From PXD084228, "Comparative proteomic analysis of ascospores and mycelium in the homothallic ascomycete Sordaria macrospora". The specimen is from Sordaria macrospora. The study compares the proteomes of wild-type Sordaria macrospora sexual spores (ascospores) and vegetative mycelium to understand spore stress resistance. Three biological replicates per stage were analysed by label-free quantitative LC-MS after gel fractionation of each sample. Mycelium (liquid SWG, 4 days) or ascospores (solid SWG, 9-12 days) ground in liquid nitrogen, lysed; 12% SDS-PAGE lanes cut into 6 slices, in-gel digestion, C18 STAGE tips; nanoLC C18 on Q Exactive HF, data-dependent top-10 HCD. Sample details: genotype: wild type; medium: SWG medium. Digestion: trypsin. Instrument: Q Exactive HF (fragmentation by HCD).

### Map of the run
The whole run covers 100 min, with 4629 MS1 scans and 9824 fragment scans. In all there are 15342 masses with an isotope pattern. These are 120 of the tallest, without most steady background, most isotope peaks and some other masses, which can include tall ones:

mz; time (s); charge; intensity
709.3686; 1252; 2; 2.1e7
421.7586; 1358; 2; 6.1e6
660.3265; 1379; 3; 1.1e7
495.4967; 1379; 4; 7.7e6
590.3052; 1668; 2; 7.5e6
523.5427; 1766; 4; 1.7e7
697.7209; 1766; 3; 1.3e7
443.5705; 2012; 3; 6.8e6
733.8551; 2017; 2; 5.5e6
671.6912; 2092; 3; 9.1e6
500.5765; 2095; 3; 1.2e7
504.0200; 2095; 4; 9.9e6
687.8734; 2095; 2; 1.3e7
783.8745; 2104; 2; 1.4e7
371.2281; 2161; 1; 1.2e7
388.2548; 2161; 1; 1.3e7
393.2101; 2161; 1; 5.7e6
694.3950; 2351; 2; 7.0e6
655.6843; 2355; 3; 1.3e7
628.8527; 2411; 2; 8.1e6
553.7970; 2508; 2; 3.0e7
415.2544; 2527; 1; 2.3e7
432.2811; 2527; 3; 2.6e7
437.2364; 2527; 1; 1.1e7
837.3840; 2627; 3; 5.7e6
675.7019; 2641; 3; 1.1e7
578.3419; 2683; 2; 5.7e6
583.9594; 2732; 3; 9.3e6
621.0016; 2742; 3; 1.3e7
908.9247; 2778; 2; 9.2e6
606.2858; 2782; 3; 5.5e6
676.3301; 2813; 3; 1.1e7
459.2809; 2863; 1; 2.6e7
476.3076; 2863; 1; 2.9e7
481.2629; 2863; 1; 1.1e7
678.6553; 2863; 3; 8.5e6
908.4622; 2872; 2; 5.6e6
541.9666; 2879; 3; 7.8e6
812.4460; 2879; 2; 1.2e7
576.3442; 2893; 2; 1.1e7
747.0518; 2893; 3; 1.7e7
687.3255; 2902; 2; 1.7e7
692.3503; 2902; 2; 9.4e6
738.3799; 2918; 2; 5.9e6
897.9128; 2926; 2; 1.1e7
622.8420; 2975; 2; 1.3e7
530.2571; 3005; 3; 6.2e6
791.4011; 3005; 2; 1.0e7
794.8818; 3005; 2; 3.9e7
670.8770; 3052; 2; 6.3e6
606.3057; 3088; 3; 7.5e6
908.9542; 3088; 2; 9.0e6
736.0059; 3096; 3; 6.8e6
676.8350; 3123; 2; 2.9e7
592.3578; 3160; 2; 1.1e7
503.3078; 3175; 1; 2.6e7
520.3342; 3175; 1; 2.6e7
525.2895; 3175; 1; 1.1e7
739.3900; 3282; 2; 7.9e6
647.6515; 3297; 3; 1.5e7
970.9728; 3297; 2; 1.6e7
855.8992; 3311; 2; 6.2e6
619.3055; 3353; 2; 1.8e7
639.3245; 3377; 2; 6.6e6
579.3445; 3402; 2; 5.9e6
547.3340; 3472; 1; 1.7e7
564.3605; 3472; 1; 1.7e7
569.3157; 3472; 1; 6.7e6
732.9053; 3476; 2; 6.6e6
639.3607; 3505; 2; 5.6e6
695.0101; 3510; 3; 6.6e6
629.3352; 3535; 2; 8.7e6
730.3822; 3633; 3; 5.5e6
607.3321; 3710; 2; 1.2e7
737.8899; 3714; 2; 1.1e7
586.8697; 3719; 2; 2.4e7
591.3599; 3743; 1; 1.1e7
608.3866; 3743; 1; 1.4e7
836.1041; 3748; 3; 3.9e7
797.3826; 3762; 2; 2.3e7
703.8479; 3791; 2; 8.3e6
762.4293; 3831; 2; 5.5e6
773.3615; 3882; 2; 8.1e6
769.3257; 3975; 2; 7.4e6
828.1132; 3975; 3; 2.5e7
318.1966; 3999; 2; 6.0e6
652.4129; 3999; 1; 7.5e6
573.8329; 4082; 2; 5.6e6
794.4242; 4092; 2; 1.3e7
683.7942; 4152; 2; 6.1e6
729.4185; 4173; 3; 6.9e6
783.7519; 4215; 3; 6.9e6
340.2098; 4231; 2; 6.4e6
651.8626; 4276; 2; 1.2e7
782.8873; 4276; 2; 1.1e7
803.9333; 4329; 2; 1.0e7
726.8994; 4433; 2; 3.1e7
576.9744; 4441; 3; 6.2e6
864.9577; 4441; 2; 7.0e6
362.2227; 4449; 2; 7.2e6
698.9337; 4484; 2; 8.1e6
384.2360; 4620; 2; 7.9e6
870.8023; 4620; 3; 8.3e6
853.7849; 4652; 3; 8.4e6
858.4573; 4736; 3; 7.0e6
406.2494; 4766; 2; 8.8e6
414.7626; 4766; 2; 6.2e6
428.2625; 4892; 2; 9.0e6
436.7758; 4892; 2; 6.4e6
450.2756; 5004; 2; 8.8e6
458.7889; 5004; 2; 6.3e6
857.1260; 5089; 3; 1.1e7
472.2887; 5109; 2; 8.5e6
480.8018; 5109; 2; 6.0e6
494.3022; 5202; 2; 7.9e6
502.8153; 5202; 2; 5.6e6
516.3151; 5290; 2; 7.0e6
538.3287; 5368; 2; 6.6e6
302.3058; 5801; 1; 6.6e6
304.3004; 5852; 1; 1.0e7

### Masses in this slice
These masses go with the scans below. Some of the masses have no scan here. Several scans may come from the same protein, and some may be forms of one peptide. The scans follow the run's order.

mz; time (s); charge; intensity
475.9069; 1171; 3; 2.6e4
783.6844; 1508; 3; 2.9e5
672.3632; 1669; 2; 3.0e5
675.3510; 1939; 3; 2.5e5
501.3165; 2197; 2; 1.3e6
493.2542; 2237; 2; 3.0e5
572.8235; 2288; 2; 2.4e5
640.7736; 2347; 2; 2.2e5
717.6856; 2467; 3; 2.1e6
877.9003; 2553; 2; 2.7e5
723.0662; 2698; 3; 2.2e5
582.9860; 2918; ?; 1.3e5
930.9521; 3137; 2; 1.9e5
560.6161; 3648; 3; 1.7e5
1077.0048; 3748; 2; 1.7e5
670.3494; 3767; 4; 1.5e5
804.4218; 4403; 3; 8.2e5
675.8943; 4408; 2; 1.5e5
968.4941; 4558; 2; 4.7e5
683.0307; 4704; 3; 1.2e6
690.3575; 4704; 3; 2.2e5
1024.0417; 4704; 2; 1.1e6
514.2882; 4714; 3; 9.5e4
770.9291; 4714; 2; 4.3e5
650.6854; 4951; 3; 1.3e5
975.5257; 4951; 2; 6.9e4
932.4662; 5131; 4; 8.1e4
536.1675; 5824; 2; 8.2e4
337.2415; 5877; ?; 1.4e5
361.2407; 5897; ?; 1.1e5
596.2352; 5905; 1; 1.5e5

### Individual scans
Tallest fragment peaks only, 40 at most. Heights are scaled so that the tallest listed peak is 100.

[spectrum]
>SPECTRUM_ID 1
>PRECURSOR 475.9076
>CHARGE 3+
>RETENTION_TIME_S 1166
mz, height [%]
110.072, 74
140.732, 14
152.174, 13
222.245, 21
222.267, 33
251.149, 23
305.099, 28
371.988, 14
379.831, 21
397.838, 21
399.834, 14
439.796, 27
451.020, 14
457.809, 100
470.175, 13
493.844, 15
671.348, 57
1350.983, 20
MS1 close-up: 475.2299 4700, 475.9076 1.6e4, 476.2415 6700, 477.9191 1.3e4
Fragment annotation:
y6+: 671.348
b2+: 251.149
immonium H: 110.072
Matches:
#1 LHGYFHGVNPER (0.60)
#2 anything else (0.40)
Protein: Carrier domain-containing protein (SMACR_07671, A0A8S9A141), if the peptide is right

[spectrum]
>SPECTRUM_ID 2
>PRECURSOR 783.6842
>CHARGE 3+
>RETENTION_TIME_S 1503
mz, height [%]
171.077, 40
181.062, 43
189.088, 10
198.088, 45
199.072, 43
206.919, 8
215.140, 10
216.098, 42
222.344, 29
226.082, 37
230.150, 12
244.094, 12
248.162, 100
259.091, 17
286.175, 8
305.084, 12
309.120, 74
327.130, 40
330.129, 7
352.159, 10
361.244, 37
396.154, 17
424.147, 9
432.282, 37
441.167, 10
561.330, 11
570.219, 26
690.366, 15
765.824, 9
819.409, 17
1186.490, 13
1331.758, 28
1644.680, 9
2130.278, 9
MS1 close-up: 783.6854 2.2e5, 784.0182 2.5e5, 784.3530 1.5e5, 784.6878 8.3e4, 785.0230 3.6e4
Fragment annotation:
y2+: 248.162
y3+: 361.244
y4+: 432.282
y5+: 561.330
y6+: 690.366
y7+: 819.409
b13++: 765.824
y2-H2O+: 230.150
b2-H2O+: 199.072
b3-H2O+: 327.130
b4-H2O+: 441.167
b5-H2O+: 570.219
a2+: 189.088
SQ-H2O internal: 198.088
LT internal: 215.140
SQ internal: 216.098
NE-H2O internal: 226.082
NE internal: 244.094
EE internal: 259.091
ALT internal: 286.175
EEA internal: 330.129
Matches:
#1 ESQNEEDEDRGQLEEEALTK (0.90)
Protein: Vacuolar protein sorting-associated protein 35 (SMACR_01064, A0A8S8ZM29)

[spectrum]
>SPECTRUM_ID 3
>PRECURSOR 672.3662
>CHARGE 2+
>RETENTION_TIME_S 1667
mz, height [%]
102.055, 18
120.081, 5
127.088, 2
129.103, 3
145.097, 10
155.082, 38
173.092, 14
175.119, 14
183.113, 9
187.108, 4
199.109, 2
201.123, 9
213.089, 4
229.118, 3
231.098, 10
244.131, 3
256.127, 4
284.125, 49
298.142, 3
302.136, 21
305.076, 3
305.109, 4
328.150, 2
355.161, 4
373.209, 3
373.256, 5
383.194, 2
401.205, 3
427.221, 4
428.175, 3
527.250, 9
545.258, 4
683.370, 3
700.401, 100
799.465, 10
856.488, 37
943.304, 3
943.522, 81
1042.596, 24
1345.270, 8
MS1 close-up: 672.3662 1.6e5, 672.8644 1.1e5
Fragment annotation:
y1+: 175.119
y3+: 373.256
y6+: 700.401
y7+: 799.465
y8+: 856.488
y9+: 943.522
y10+: 1042.596
b2+: 173.092
b3+: 302.136
b4+: 401.205
b6+: 545.258
y6-NH3+: 683.370
b2-H2O+: 155.082
b3-H2O+: 284.125
b4-H2O+: 383.194
b6-H2O+: 527.250
a2+: 145.097
a4+: 373.209
VS internal: 187.108
PT internal: 199.109
EV-CO internal: 201.123
TE-H2O internal: 213.089
EV internal: 229.118
TE internal: 231.098
VSG internal: 244.131
PTE internal: 328.150
VPTE internal: 427.221
immonium E: 102.055
Matches:
#1 ATEVSGVPTEVVR (0.99)
Protein: Carrier domain-containing protein (SMACR_07671, A0A8S9A141)

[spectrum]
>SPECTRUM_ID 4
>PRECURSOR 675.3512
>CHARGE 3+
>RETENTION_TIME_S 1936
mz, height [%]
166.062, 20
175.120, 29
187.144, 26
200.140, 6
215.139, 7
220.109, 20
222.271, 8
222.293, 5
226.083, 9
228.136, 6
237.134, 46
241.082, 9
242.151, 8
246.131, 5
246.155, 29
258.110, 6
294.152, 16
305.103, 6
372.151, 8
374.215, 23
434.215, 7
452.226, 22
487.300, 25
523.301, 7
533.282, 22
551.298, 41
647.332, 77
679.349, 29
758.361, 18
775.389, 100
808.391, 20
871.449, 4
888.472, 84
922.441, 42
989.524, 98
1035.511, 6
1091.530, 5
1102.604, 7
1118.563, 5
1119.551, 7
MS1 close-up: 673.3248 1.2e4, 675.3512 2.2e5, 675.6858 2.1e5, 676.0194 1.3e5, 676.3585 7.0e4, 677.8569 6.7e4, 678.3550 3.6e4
Fragment annotation:
y1+: 175.120
y2+: 246.155
y3+: 374.215
y4+: 487.300
y5+: 647.332
y6+: 775.389
y7+: 888.472
y8+: 989.524
y9+: 1102.604
b2+: 237.134
b3+: 294.152
b5+: 452.226
b6+: 551.298
b7+: 679.349
b8+: 808.391
b9+: 922.441
b10+: 1035.511
y6-NH3+: 758.361
y7-NH3+: 871.449
b5-H2O+: 434.215
b6-H2O+: 533.282
b11-H2O+: 1118.563
b11-NH3+: 1119.551
a6+: 523.301
LT-CO internal: 187.144
VQ-CO internal: 200.140
LT internal: 215.139
VQ internal: 228.136
LQ internal: 242.151
QE internal: 258.110
QEN internal: 372.151
Matches:
#1 VHGGTVQENLTLQC(+57.02)LQAR (0.99)
Protein: Glutamine-dependent NAD(+) synthetase (SMACR_08354, A0A8S8ZMQ6)

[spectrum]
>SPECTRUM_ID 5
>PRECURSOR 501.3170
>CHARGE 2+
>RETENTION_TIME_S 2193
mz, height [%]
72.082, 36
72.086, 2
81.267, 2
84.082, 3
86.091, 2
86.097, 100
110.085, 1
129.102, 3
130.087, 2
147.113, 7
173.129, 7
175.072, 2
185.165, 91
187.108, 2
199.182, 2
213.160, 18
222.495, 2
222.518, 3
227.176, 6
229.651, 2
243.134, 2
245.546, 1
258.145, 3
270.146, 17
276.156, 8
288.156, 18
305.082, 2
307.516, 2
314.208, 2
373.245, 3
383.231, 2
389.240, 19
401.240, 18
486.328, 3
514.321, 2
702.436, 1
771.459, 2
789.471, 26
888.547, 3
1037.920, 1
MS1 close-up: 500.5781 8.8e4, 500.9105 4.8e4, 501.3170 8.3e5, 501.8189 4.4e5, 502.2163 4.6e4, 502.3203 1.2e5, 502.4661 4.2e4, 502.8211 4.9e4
Fragment annotation:
y1+: 147.113
y2+: 276.156
y3+: 389.240
y6+: 702.436
y7+: 789.471
y8+: 888.547
b2+: 213.160
y1-H2O+: 129.102
y1-NH3+: 130.087
y2-H2O+: 258.145
y7-H2O+: 771.459
a2+: 185.165
SS internal: 175.072
VS internal: 187.108
LI-CO internal: 199.182
LI internal: 227.176
LE internal: 243.134
SSL-H2O internal: 270.146
SSL internal: 288.156
SLI internal: 314.208
SSLI internal: 401.240
immonium V: 72.082
immonium K-NH3: 84.082
immonium L/I: 86.097
Matches:
#1 LVSSLILEK (0.99)
Protein: Carrier domain-containing protein (SMACR_07671, A0A8S9A141)

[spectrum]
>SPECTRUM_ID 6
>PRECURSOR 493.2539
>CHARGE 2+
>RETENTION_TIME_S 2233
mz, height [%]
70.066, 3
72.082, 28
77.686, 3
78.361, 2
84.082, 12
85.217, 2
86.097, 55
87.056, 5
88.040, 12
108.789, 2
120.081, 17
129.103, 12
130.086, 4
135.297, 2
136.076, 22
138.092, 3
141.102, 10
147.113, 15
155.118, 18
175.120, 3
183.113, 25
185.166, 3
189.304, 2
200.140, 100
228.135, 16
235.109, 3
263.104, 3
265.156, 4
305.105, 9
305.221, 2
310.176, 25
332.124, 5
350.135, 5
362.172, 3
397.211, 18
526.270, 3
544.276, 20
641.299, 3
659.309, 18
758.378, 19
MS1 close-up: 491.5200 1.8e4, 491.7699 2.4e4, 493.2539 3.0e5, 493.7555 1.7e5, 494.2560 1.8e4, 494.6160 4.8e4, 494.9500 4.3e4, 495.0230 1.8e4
Fragment annotation:
y1+: 147.113
y2+: 310.176
y3+: 397.211
y4+: 544.276
y5+: 659.309
y6+: 758.378
b2+: 228.135
y1-H2O+: 129.103
y1-NH3+: 130.086
y4-H2O+: 526.270
y5-H2O+: 641.299
a1+: 87.056
a2+: 200.140
FS internal: 235.109
DF internal: 263.104
DFS-H2O internal: 332.124
DFS internal: 350.135
VDF internal: 362.172
immonium V: 72.082
immonium K-NH3: 84.082
immonium L/I: 86.097
immonium D: 88.040
immonium F: 120.081
immonium Y: 136.076
Matches:
#1 NLVDFSYK (0.99)
Protein: Carrier domain-containing protein (SMACR_07671, A0A8S9A141)

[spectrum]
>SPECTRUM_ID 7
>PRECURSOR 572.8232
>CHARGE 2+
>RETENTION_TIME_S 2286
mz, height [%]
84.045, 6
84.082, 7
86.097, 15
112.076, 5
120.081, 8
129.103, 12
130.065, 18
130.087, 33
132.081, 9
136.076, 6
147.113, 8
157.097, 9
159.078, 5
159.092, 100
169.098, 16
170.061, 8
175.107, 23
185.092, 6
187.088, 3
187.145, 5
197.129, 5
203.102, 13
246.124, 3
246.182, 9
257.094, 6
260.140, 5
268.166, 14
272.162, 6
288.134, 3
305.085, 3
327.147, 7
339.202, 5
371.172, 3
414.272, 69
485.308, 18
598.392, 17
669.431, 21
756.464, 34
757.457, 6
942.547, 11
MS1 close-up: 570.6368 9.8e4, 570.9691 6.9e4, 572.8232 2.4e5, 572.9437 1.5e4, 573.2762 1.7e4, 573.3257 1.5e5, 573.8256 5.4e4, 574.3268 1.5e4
Fragment annotation:
y1+: 147.113
y2+: 246.182
y4+: 414.272
y5+: 485.308
y6+: 598.392
y7+: 669.431
y8+: 756.464
y9+: 942.547
b2+: 203.102
y1-H2O+: 129.103
y1-NH3+: 130.087
b2-H2O+: 185.092
b3-H2O+: 371.172
a2+: 175.107
SA internal: 159.078
AP internal: 169.098
TW-CO internal: 260.140
PAV internal: 268.166
SAL internal: 272.162
TW internal: 288.134
APAV internal: 339.202
immonium K-NH3: 84.082
immonium L/I: 86.097
immonium W: 159.092
Matches:
#1 TTWSALAPAVK (0.99)
Protein: Carrier domain-containing protein (SMACR_07671, A0A8S9A141)

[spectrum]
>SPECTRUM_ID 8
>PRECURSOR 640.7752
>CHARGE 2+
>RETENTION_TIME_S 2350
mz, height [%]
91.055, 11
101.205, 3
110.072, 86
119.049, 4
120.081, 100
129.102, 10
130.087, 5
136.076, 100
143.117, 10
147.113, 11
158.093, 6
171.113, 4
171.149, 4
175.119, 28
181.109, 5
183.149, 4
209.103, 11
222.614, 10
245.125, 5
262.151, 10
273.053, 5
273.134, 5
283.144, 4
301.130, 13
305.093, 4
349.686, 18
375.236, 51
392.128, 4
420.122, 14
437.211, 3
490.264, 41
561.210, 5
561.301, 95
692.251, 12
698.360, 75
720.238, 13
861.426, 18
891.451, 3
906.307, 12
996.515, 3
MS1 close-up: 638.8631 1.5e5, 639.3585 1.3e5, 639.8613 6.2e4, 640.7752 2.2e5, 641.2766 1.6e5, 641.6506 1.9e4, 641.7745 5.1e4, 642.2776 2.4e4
Fragment annotation:
y1+: 175.119
y2+: 262.151
y3+: 375.236
y4+: 490.264
y5+: 561.301
y6+: 698.360
y6++: 349.686
y7+: 861.426
b2+: 273.053
b3+: 420.122
b5+: 720.238
b7+: 906.307
y1-NH3+: 158.093
y2-NH3+: 245.125
a3+: 392.128
a5+: 692.251
HA-CO internal: 181.109
HA internal: 209.103
YH-CO internal: 273.134
YH internal: 301.130
immonium H: 110.072
immonium F: 120.081
immonium Y: 136.076
Matches:
#1 C(+39.99)EFYHADLSR (0.75)
#2 anything else (0.25)
Protein: Carrier domain-containing protein (SMACR_07671, A0A8S9A141), if the peptide is right

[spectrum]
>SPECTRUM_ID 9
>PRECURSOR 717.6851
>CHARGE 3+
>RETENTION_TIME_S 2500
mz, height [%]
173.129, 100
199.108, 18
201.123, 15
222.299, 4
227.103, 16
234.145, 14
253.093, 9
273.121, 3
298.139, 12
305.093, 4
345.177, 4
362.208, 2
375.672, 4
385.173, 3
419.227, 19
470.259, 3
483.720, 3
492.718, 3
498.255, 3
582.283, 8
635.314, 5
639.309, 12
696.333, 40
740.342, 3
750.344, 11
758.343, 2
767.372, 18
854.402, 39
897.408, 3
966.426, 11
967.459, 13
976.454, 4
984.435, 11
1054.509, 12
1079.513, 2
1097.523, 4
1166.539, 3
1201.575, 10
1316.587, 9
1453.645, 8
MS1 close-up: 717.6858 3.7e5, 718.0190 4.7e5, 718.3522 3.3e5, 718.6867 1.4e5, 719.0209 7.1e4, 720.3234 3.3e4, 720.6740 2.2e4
Fragment annotation:
y2+: 234.145
y3+: 362.208
y4+: 419.227
y5+: 582.283
y6+: 639.309
y7+: 696.333
y8+: 767.372
y9+: 854.402
y11+: 1054.509
y12+: 1201.575
y13+: 1316.587
y14+: 1453.645
b2+: 201.123
b5+: 498.255
b10+: 1097.523
y3-NH3+: 345.177
y8-NH3+: 750.344
y8-NH3++: 375.672
y19-NH3++: 967.459
b10-H2O+: 1079.513
b11-H2O+: 1166.539
a2+: 173.129
a5+: 470.259
PE-CO internal: 199.108
PE internal: 227.103
HD internal: 253.093
GQS internal: 273.121
PEA internal: 298.139
PEAS internal: 385.173
PEASLH internal: 635.314
Matches:
#1 TVPEASLHDFSISAGGYGQSK (0.99)
Protein: Carrier domain-containing protein (SMACR_07671, A0A8S9A141)

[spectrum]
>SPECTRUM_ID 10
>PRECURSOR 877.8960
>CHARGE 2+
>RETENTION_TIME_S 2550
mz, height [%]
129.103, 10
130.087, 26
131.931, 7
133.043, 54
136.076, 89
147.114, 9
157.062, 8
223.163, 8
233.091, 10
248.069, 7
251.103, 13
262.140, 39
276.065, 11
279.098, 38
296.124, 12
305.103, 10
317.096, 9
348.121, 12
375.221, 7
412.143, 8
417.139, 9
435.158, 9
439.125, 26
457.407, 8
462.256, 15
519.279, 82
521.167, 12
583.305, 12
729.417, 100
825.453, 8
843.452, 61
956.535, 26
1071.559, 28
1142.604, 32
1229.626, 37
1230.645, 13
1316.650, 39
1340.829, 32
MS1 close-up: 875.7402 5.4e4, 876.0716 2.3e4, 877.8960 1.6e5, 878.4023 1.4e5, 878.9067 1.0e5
Fragment annotation:
y1+: 147.114
y2+: 262.140
y3+: 375.221
y4+: 462.256
y5+: 519.279
y7+: 729.417
y8+: 843.452
y9+: 956.535
y10+: 1071.559
y11+: 1142.604
y12+: 1229.626
y13+: 1316.650
b2+: 279.098
b3+: 439.125
y1-H2O+: 129.103
y1-NH3+: 130.087
y8-H2O+: 825.453
a2+: 251.103
C(+57.02)S internal: 248.069
DC(+57.02) internal: 276.065
PIGSID internal: 583.305
immonium C(cam): 133.043
immonium Y: 136.076
Matches:
#1 YDC(+57.02)SSADINPIGSIDK (0.90)
Protein: Glutamine-dependent NAD(+) synthetase (SMACR_08354, A0A8S8ZMQ6)

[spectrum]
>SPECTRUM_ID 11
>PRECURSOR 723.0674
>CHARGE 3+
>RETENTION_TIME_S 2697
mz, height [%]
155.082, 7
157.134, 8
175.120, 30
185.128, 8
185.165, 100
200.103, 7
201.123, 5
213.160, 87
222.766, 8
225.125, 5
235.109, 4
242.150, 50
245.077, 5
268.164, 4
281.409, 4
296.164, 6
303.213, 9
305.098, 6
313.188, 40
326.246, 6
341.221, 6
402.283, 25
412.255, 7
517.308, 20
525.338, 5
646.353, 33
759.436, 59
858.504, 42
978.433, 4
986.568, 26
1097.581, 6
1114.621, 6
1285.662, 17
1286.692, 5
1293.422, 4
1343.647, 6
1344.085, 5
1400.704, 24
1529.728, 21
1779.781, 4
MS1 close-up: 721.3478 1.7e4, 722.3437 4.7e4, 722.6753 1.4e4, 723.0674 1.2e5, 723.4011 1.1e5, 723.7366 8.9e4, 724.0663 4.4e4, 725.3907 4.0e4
Fragment annotation:
y1+: 175.120
y2+: 303.213
y3+: 402.283
y4+: 517.308
y5+: 646.353
y6+: 759.436
y7+: 858.504
y8+: 986.568
y9+: 1114.621
y11+: 1285.662
y12+: 1400.704
y13+: 1529.728
b2+: 213.160
b3+: 326.246
b5+: 525.338
y9-NH3+: 1097.581
a2+: 185.165
AI-CO internal: 157.134
AI internal: 185.128
QA internal: 200.103
IQ internal: 242.150
ED internal: 245.077
IQA internal: 313.188
VIQ internal: 341.221
VIQA internal: 412.255
Matches:
#1 IVIQAIEDGNQQVIEDVKR (0.99)
Protein: Glutamine-dependent NAD(+) synthetase (SMACR_08354, A0A8S8ZMQ6)

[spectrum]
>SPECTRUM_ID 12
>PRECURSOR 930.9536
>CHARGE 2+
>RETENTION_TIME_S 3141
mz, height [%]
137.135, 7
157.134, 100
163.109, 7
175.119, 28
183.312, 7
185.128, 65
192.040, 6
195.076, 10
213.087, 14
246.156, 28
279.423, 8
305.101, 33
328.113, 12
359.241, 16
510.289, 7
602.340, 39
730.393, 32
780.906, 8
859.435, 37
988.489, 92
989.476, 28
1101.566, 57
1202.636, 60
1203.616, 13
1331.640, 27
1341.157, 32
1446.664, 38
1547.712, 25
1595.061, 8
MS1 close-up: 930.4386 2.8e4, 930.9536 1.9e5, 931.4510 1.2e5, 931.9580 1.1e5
Fragment annotation:
y1+: 175.119
y2+: 246.156
y3+: 359.241
y5+: 602.340
y6+: 730.393
y7+: 859.435
y8+: 988.489
y9+: 1101.566
y10+: 1202.636
y11+: 1331.640
y12+: 1446.664
y13+: 1547.712
b2+: 185.128
a2+: 157.134
Matches:
#1 ALETDETLEEQGWLAR (0.99)
Protein: Vacuolar protein sorting-associated protein 35 (SMACR_01064, A0A8S8ZM29)

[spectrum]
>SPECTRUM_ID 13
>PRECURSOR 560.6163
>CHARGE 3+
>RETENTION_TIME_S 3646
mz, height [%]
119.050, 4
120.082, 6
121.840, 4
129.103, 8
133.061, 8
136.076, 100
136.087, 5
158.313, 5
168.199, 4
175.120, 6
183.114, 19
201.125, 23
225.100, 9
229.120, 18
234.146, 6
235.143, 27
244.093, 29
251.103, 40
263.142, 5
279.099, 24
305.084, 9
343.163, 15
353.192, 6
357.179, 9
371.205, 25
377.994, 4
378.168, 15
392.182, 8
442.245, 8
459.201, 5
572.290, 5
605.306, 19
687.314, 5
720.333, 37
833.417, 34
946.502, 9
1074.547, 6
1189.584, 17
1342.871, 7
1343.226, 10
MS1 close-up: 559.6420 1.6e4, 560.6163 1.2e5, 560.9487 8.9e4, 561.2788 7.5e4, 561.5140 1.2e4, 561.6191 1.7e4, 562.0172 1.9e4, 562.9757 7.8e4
Fragment annotation:
y2+: 234.146
y3+: 371.205
y4+: 442.245
y5+: 605.306
y6+: 720.333
y7+: 833.417
y8+: 946.502
y10+: 1189.584
b2+: 229.120
b3+: 392.182
y1-H2O+: 129.103
y3-H2O+: 353.192
a2+: 201.125
HS internal: 225.100
YV-CO internal: 235.143
DQ internal: 244.093
DY-CO internal: 251.103
YV internal: 263.142
DY internal: 279.099
VDQ internal: 343.163
DQI internal: 357.179
DYV internal: 378.168
YAHS internal: 459.201
immonium Y: 136.076
Matches:
#1 LDYVDQILDYAHSK (0.99)
Protein: Vacuolar protein sorting-associated protein 35 (SMACR_01064, A0A8S8ZM29)

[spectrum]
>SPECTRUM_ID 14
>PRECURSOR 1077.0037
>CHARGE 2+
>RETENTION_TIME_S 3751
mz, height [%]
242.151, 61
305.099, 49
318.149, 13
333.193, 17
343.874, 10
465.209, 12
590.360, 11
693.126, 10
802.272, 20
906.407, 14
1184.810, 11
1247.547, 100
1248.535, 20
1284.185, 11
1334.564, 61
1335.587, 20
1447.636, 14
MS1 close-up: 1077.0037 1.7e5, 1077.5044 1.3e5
Fragment annotation:
y2+: 333.193
y7+: 906.407
y10+: 1247.547
y11+: 1334.564
y12+: 1447.636
b2+: 242.151
Matches:
#1 IQTSFELSPEDEDTDIWK (0.90)
Protein: Glutamine-dependent NAD(+) synthetase (SMACR_08354, A0A8S8ZMQ6)

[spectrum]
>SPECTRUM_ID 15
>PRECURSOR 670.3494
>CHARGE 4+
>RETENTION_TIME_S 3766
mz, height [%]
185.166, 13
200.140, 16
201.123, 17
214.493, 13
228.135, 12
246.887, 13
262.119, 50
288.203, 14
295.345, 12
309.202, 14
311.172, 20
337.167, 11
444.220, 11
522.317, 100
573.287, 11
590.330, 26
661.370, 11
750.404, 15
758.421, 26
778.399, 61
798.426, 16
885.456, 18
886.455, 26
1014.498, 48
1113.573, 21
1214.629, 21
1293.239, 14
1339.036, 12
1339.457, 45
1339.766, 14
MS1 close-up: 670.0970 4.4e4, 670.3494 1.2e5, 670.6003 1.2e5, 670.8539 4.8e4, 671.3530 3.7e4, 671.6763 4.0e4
Fragment annotation:
y2+: 288.203
y4+: 522.317
y6+: 798.426
y7+: 885.456
y8+: 1014.498
y9+: 1113.573
y10+: 1214.629
b6+: 778.399
a2+: 185.166
a6+: 750.404
NI-CO internal: 200.140
TV internal: 201.123
NI internal: 228.135
NF internal: 262.119
PVN internal: 311.172
y7+ 13C: 886.455
Matches:
#1 VIHNQWPVNFNITVESFEPHIR selected as M+2 (0.70)
#2 VIHNQWPVN(+0.98)FNITVESFEPHIR selected as M+1 (0.10)
#3 VIHNQWPVNFN(+0.98)ITVESFEPHIR selected as M+1 (0.10)
The 1 Da shift has two readings: isotope or deamidation.
Protein: Carrier domain-containing protein (SMACR_07671, A0A8S9A141)

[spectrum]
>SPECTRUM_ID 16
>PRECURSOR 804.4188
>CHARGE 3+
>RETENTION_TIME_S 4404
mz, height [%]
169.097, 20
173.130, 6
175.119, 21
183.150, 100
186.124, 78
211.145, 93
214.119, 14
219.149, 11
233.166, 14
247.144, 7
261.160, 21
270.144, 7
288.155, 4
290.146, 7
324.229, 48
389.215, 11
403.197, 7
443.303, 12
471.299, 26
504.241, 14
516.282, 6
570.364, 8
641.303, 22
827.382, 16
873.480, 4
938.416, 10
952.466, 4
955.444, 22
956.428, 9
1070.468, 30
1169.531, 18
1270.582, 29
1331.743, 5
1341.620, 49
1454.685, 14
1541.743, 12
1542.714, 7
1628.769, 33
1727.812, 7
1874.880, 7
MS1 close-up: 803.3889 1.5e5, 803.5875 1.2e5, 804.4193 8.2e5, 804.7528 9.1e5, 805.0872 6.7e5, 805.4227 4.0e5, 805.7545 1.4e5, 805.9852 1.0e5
Fragment annotation:
y1+: 175.119
y2+: 290.146
y3+: 389.215
y4+: 504.241
y5+: 641.303
y6+: 827.382
y7+: 955.444
y8+: 1070.468
y9+: 1169.531
y10+: 1270.582
y11+: 1341.620
y13+: 1541.743
y14+: 1628.769
b2+: 214.119
y7-NH3+: 938.416
a2+: 186.124
PI-CO internal: 183.150
PI internal: 211.145
FV-CO internal: 219.149
IF-CO internal: 233.166
FV internal: 247.144
IF internal: 261.160
SSI-H2O internal: 270.144
SSI internal: 288.155
PII internal: 324.229
PIIF internal: 471.299
PIIFV internal: 570.364
Matches:
#1 NVPIIFVSSIATVDQWHDVDR (0.99)
Protein: Carrier domain-containing protein (SMACR_07671, A0A8S9A141)

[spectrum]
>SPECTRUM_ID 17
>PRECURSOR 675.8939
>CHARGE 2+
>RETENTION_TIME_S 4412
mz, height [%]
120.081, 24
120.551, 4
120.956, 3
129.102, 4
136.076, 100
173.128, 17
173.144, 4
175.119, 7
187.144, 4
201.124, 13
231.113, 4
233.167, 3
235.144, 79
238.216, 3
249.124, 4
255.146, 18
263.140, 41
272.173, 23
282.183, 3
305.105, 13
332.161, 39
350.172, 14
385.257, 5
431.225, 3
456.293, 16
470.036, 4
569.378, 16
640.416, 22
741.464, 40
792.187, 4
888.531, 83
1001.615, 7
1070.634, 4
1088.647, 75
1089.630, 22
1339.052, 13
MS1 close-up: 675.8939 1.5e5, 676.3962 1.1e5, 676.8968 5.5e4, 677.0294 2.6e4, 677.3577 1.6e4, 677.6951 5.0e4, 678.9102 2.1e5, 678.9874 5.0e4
Fragment annotation:
y1+: 175.119
y2+: 272.173
y3+: 385.257
y4+: 456.293
y5+: 569.378
y6+: 640.416
y7+: 741.464
y8+: 888.531
y9+: 1001.615
y10+: 1088.647
b2+: 263.140
b3+: 350.172
y2-NH3+: 255.146
y10-H2O+: 1070.634
b3-H2O+: 332.161
a2+: 235.144
SI-CO internal: 173.128
SI internal: 201.124
FT-H2O internal: 231.113
FT internal: 249.124
ALP internal: 282.183
immonium F: 120.081
immonium Y: 136.076
Matches:
#1 YVSIFTALALPR (0.99)
Protein: Vacuolar protein sorting-associated protein 35 (SMACR_01064, A0A8S8ZM29)

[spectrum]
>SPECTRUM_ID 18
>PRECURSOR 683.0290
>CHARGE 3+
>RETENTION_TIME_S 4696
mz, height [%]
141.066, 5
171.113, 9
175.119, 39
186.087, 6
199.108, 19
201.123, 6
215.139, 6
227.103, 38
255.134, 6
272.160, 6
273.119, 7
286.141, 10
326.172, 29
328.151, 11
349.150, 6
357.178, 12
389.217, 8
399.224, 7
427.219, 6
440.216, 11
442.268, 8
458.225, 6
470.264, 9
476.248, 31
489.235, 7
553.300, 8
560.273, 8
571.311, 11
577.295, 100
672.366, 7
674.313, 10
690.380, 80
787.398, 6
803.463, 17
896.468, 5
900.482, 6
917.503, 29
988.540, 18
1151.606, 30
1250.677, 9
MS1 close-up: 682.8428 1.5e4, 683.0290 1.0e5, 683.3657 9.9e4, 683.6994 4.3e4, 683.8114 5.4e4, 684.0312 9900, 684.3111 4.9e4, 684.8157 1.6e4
Fragment annotation:
y1+: 175.119
y3+: 389.217
y4+: 476.248
y5+: 577.295
y6+: 690.380
y7+: 803.463
y8+: 917.503
y9+: 988.540
y10+: 1151.606
y11+: 1250.677
b4+: 357.178
b5+: 470.264
b6+: 571.311
b9+: 896.468
y2-NH3+: 273.119
y5-NH3+: 560.273
y6-H2O+: 672.366
y8-NH3+: 900.482
b6-H2O+: 553.300
a3+: 272.160
a5+: 442.268
LG internal: 171.113
AN internal: 186.087
TP internal: 199.108
LT internal: 215.139
PE internal: 227.103
DLG internal: 286.141
PEV internal: 326.172
TPE internal: 328.151
YAN internal: 349.150
DLGL internal: 399.224
TPEV internal: 427.219
PEVY internal: 489.235
PEVYAN internal: 674.313
Matches:
#1 ADLGLTPEVYANLLTSVDR (0.99)
Protein: Carrier domain-containing protein (SMACR_07671, A0A8S9A141)

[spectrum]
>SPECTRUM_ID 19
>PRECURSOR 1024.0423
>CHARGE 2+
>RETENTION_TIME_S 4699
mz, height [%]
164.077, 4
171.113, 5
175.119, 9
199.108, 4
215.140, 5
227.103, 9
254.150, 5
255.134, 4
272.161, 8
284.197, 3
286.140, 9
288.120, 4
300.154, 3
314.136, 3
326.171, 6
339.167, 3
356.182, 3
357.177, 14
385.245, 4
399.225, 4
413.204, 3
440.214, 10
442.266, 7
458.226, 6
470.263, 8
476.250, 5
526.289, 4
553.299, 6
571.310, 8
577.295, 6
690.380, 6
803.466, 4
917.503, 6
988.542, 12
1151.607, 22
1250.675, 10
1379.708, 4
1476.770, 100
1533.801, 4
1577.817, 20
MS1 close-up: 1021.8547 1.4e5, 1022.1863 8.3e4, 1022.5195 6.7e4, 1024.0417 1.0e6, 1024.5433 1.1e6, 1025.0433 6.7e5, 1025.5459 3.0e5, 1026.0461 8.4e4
The same neutral mass as scan 18, at another charge and at about the same time. Recurring here: scan 18's y4+, y5+, y6+, y7+, y8+, y9+, y10+ and y11+.
Fragment annotation:
y1+: 175.119
y4+: 476.250
y5+: 577.295
y6+: 690.380
y7+: 803.466
y8+: 917.503
y9+: 988.542
y10+: 1151.607
y11+: 1250.675
y12+: 1379.708
y13+: 1476.770
y14+: 1577.817
b3+: 300.154
b4+: 357.177
b5+: 470.263
b6+: 571.310
b4-H2O+: 339.167
b6-H2O+: 553.299
a3+: 272.161
a5+: 442.266
LG internal: 171.113
TP internal: 199.108
LT internal: 215.140
PE internal: 227.103
LGL internal: 284.197
DLG internal: 286.140
PEV internal: 326.171
LGLT internal: 385.245
DLGL internal: 399.225
Matches:
#1 ADLGLTPEVYANLLTSVDR (0.99)
Protein: Carrier domain-containing protein (SMACR_07671, A0A8S9A141)

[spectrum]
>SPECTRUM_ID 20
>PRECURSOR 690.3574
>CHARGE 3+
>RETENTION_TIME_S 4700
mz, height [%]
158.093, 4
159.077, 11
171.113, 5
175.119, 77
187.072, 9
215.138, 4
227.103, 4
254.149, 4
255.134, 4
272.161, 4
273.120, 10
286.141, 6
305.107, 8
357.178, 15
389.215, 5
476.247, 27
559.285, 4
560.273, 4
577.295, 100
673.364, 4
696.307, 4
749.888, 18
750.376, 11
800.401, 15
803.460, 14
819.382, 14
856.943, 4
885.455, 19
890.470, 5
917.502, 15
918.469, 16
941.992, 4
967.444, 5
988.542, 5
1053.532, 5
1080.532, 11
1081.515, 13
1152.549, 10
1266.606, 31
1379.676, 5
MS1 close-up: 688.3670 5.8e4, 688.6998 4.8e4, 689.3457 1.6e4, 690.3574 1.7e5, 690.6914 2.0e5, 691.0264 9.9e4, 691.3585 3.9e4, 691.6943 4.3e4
Relative to scan 19, this peptide measures about 21.98 Da heavier. Shared peaks include scan 19's b4+, y1+, y4+, y5+, y7+, y8+ and y9+.
Fragment annotation:
y1+: 175.119
y3+: 389.215
y4+: 476.247
y5+: 577.295
y7+: 803.460
y8+: 917.502
y9+: 988.542
y13++: 749.888
y14++: 800.401
y15++: 856.943
y16++: 885.455
y17++: 941.992
b2+: 187.072
b4+: 357.178
b8+: 819.382
b9+: 918.469
b10+: 1081.515
b11+: 1152.549
b12+: 1266.606
b13+: 1379.676
y1-NH3+: 158.093
y2-NH3+: 273.120
y5-H2O+: 559.285
y5-NH3+: 560.273
y6-NH3+: 673.364
a2+: 159.077
a3+: 272.161
LG internal: 171.113
LT internal: 215.138
DLG internal: 286.141
Matches:
#1 ADLGLTPEVYANLLTSVDR with a sodium ion in place of a proton (+21.982 Da); the site is not settled (0.90)
Protein: Carrier domain-containing protein (SMACR_07671, A0A8S9A141)

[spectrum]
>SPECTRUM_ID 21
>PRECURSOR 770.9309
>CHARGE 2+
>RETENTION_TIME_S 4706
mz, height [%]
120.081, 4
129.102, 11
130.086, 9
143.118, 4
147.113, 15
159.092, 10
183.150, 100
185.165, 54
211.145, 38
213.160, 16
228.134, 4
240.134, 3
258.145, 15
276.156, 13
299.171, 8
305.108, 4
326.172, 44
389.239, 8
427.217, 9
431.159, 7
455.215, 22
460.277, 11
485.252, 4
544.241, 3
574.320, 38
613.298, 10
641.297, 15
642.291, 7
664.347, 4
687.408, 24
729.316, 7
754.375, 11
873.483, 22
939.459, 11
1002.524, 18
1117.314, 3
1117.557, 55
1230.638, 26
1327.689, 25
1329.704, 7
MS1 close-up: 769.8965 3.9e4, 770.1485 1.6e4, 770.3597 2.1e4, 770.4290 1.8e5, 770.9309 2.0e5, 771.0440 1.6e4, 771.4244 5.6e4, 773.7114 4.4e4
Fragment annotation:
y1+: 147.113
y2+: 276.156
y3+: 389.239
y4+: 460.277
y5+: 574.320
y6+: 687.408
y7+: 873.483
y8+: 1002.524
y9+: 1117.557
y10+: 1230.638
y11+: 1327.689
y11++: 664.347
b2+: 213.160
y1-H2O+: 129.102
y1-NH3+: 130.086
y2-H2O+: 258.145
a2+: 185.165
PL-CO internal: 183.150
PL internal: 211.145
IN internal: 228.134
INA internal: 299.171
PLD internal: 326.172
DEW internal: 431.159
PLDE internal: 455.215
WINA internal: 485.252
LDEW internal: 544.241
PLDEW internal: 641.297
PLDEWI internal: 754.375
immonium W: 159.092
Matches:
#1 IVPLDEWINALEK selected as M+1 (0.99)
Protein: Carrier domain-containing protein (SMACR_07671, A0A8S9A141)

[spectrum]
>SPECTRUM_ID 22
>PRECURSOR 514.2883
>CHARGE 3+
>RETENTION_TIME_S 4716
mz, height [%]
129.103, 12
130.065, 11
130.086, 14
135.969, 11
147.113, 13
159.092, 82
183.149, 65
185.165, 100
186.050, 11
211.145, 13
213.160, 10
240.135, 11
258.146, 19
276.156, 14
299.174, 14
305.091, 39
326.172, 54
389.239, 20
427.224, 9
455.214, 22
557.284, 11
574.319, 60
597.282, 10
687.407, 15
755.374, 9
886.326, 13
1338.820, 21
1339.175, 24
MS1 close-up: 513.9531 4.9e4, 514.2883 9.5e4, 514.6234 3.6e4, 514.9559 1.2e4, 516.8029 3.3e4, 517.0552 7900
Fragment annotation:
y1+: 147.113
y2+: 276.156
y3+: 389.239
y5+: 574.319
y6+: 687.407
b2+: 213.160
y1-H2O+: 129.103
y1-NH3+: 130.086
y2-H2O+: 258.146
a2+: 185.165
PL-CO internal: 183.149
PL internal: 211.145
INA internal: 299.174
PLD internal: 326.172
PLDE internal: 455.214
immonium W: 159.092
Matches:
#1 IVPLDEWINALEK selected as M+1 (0.99)
Protein: Carrier domain-containing protein (SMACR_07671, A0A8S9A141)

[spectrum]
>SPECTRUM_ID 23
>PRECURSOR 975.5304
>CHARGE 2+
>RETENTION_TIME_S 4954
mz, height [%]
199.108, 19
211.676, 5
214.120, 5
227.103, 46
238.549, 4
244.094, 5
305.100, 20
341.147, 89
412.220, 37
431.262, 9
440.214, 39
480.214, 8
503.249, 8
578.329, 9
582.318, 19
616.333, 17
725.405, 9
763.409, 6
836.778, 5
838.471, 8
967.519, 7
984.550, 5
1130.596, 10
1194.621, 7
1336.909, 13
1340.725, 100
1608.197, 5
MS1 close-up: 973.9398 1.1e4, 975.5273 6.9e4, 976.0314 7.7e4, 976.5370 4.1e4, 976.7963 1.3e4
Fragment annotation:
y4+: 431.262
y5+: 578.329
y6+: 725.405
y7+: 838.471
y8+: 967.519
y9+: 1130.596
y11+: 1340.725
PEN internal: 341.147
PENV internal: 440.214
PLYE internal: 503.249
PLYEI internal: 616.333
Matches:
#1 GIPENVPLYEIFFGQVK (0.90)
Protein: Vacuolar protein sorting-associated protein 35 (SMACR_01064, A0A8S8ZM29)

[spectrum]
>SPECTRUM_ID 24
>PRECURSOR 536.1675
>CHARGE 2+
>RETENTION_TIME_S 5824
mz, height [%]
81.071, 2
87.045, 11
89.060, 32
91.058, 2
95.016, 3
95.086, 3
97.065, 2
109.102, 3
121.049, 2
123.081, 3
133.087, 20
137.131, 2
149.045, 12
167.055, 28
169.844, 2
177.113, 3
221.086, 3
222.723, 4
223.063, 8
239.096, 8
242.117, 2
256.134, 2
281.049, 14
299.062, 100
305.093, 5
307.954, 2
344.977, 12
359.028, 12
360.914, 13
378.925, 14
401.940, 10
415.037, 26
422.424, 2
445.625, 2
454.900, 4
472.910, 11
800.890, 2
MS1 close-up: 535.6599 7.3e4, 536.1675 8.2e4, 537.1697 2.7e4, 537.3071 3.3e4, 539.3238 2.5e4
Fragment annotation: nothing assigned
Matches: no peptide assigned

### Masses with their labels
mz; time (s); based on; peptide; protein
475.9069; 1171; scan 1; LHGYFHGVNPER (uncertain); Carrier domain-containing protein (A0A8S9A141), if the peptide is right
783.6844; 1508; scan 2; ESQNEEDEDRGQLEEEALTK; Vacuolar protein sorting-associated protein 35 (A0A8S8ZM29)
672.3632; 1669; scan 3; ATEVSGVPTEVVR; Carrier domain-containing protein (A0A8S9A141)
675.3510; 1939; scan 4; VHGGTVQENLTLQC(+57.02)LQAR; Glutamine-dependent NAD(+) synthetase (A0A8S8ZMQ6)
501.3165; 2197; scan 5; LVSSLILEK; Carrier domain-containing protein (A0A8S9A141)
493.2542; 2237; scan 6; NLVDFSYK; Carrier domain-containing protein (A0A8S9A141)
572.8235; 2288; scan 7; TTWSALAPAVK; Carrier domain-containing protein (A0A8S9A141)
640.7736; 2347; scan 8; C(+39.99)EFYHADLSR (uncertain); Carrier domain-containing protein (A0A8S9A141), if the peptide is right
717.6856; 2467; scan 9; TVPEASLHDFSISAGGYGQSK; Carrier domain-containing protein (A0A8S9A141)
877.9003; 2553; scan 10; YDC(+57.02)SSADINPIGSIDK; Glutamine-dependent NAD(+) synthetase (A0A8S8ZMQ6)
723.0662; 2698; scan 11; IVIQAIEDGNQQVIEDVKR; Glutamine-dependent NAD(+) synthetase (A0A8S8ZMQ6)
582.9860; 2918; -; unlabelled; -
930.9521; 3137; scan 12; ALETDETLEEQGWLAR; Vacuolar protein sorting-associated protein 35 (A0A8S8ZM29)
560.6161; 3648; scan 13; LDYVDQILDYAHSK; Vacuolar protein sorting-associated protein 35 (A0A8S8ZM29)
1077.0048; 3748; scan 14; IQTSFELSPEDEDTDIWK; Glutamine-dependent NAD(+) synthetase (A0A8S8ZMQ6)
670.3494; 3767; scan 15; VIHNQWPVNFNITVESFEPHIR selected as M+2 (uncertain); Carrier domain-containing protein (A0A8S9A141)
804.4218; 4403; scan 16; NVPIIFVSSIATVDQWHDVDR; Carrier domain-containing protein (A0A8S9A141)
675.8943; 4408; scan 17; YVSIFTALALPR; Vacuolar protein sorting-associated protein 35 (A0A8S8ZM29)
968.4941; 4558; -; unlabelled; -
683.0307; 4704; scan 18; ADLGLTPEVYANLLTSVDR; Carrier domain-containing protein (A0A8S9A141)
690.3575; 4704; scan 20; ADLGLTPEVYANLLTSVDR, carrying a sodium ion in place of a proton (+21.982 Da) at an undetermined site; Carrier domain-containing protein (A0A8S9A141)
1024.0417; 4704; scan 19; ADLGLTPEVYANLLTSVDR; Carrier domain-containing protein (A0A8S9A141)
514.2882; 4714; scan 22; IVPLDEWINALEK selected as M+1; Carrier domain-containing protein (A0A8S9A141)
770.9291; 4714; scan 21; IVPLDEWINALEK selected as M+1; Carrier domain-containing protein (A0A8S9A141)
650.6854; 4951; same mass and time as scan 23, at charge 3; GIPENVPLYEIFFGQVK; Vacuolar protein sorting-associated protein 35 (A0A8S8ZM29)
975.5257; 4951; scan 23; GIPENVPLYEIFFGQVK; Vacuolar protein sorting-associated protein 35 (A0A8S8ZM29)
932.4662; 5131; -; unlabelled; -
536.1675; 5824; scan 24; unlabelled; -
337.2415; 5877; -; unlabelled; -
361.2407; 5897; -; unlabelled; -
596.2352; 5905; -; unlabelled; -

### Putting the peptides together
- Scans 2, 12, 13, 17 and 23: 5 peptides of Vacuolar protein sorting-associated protein 35 (SMACR_01064, A0A8S8ZM29). These scans cover residues 306-325, 398-414, 446-459, 489-500 and 568-583 of its 885 residues.
- Scans 3, 5, 6, 7, 9, 15, 16, 18, 19, 20, 21 and 22: 9 peptides of Carrier domain-containing protein (SMACR_07671, A0A8S9A141). These scans cover residues 755-795, 799-806, 810-873, 955-965 and 975-987 of its 1055 residues. Scans 1 and 8 may belong here too.
- Scans 4, 10, 11 and 14: 4 peptides of Glutamine-dependent NAD(+) synthetase (SMACR_08354, A0A8S8ZMQ6). These scans cover residues 302-319, 379-397, 477-494 and 538-553 of its 730 residues.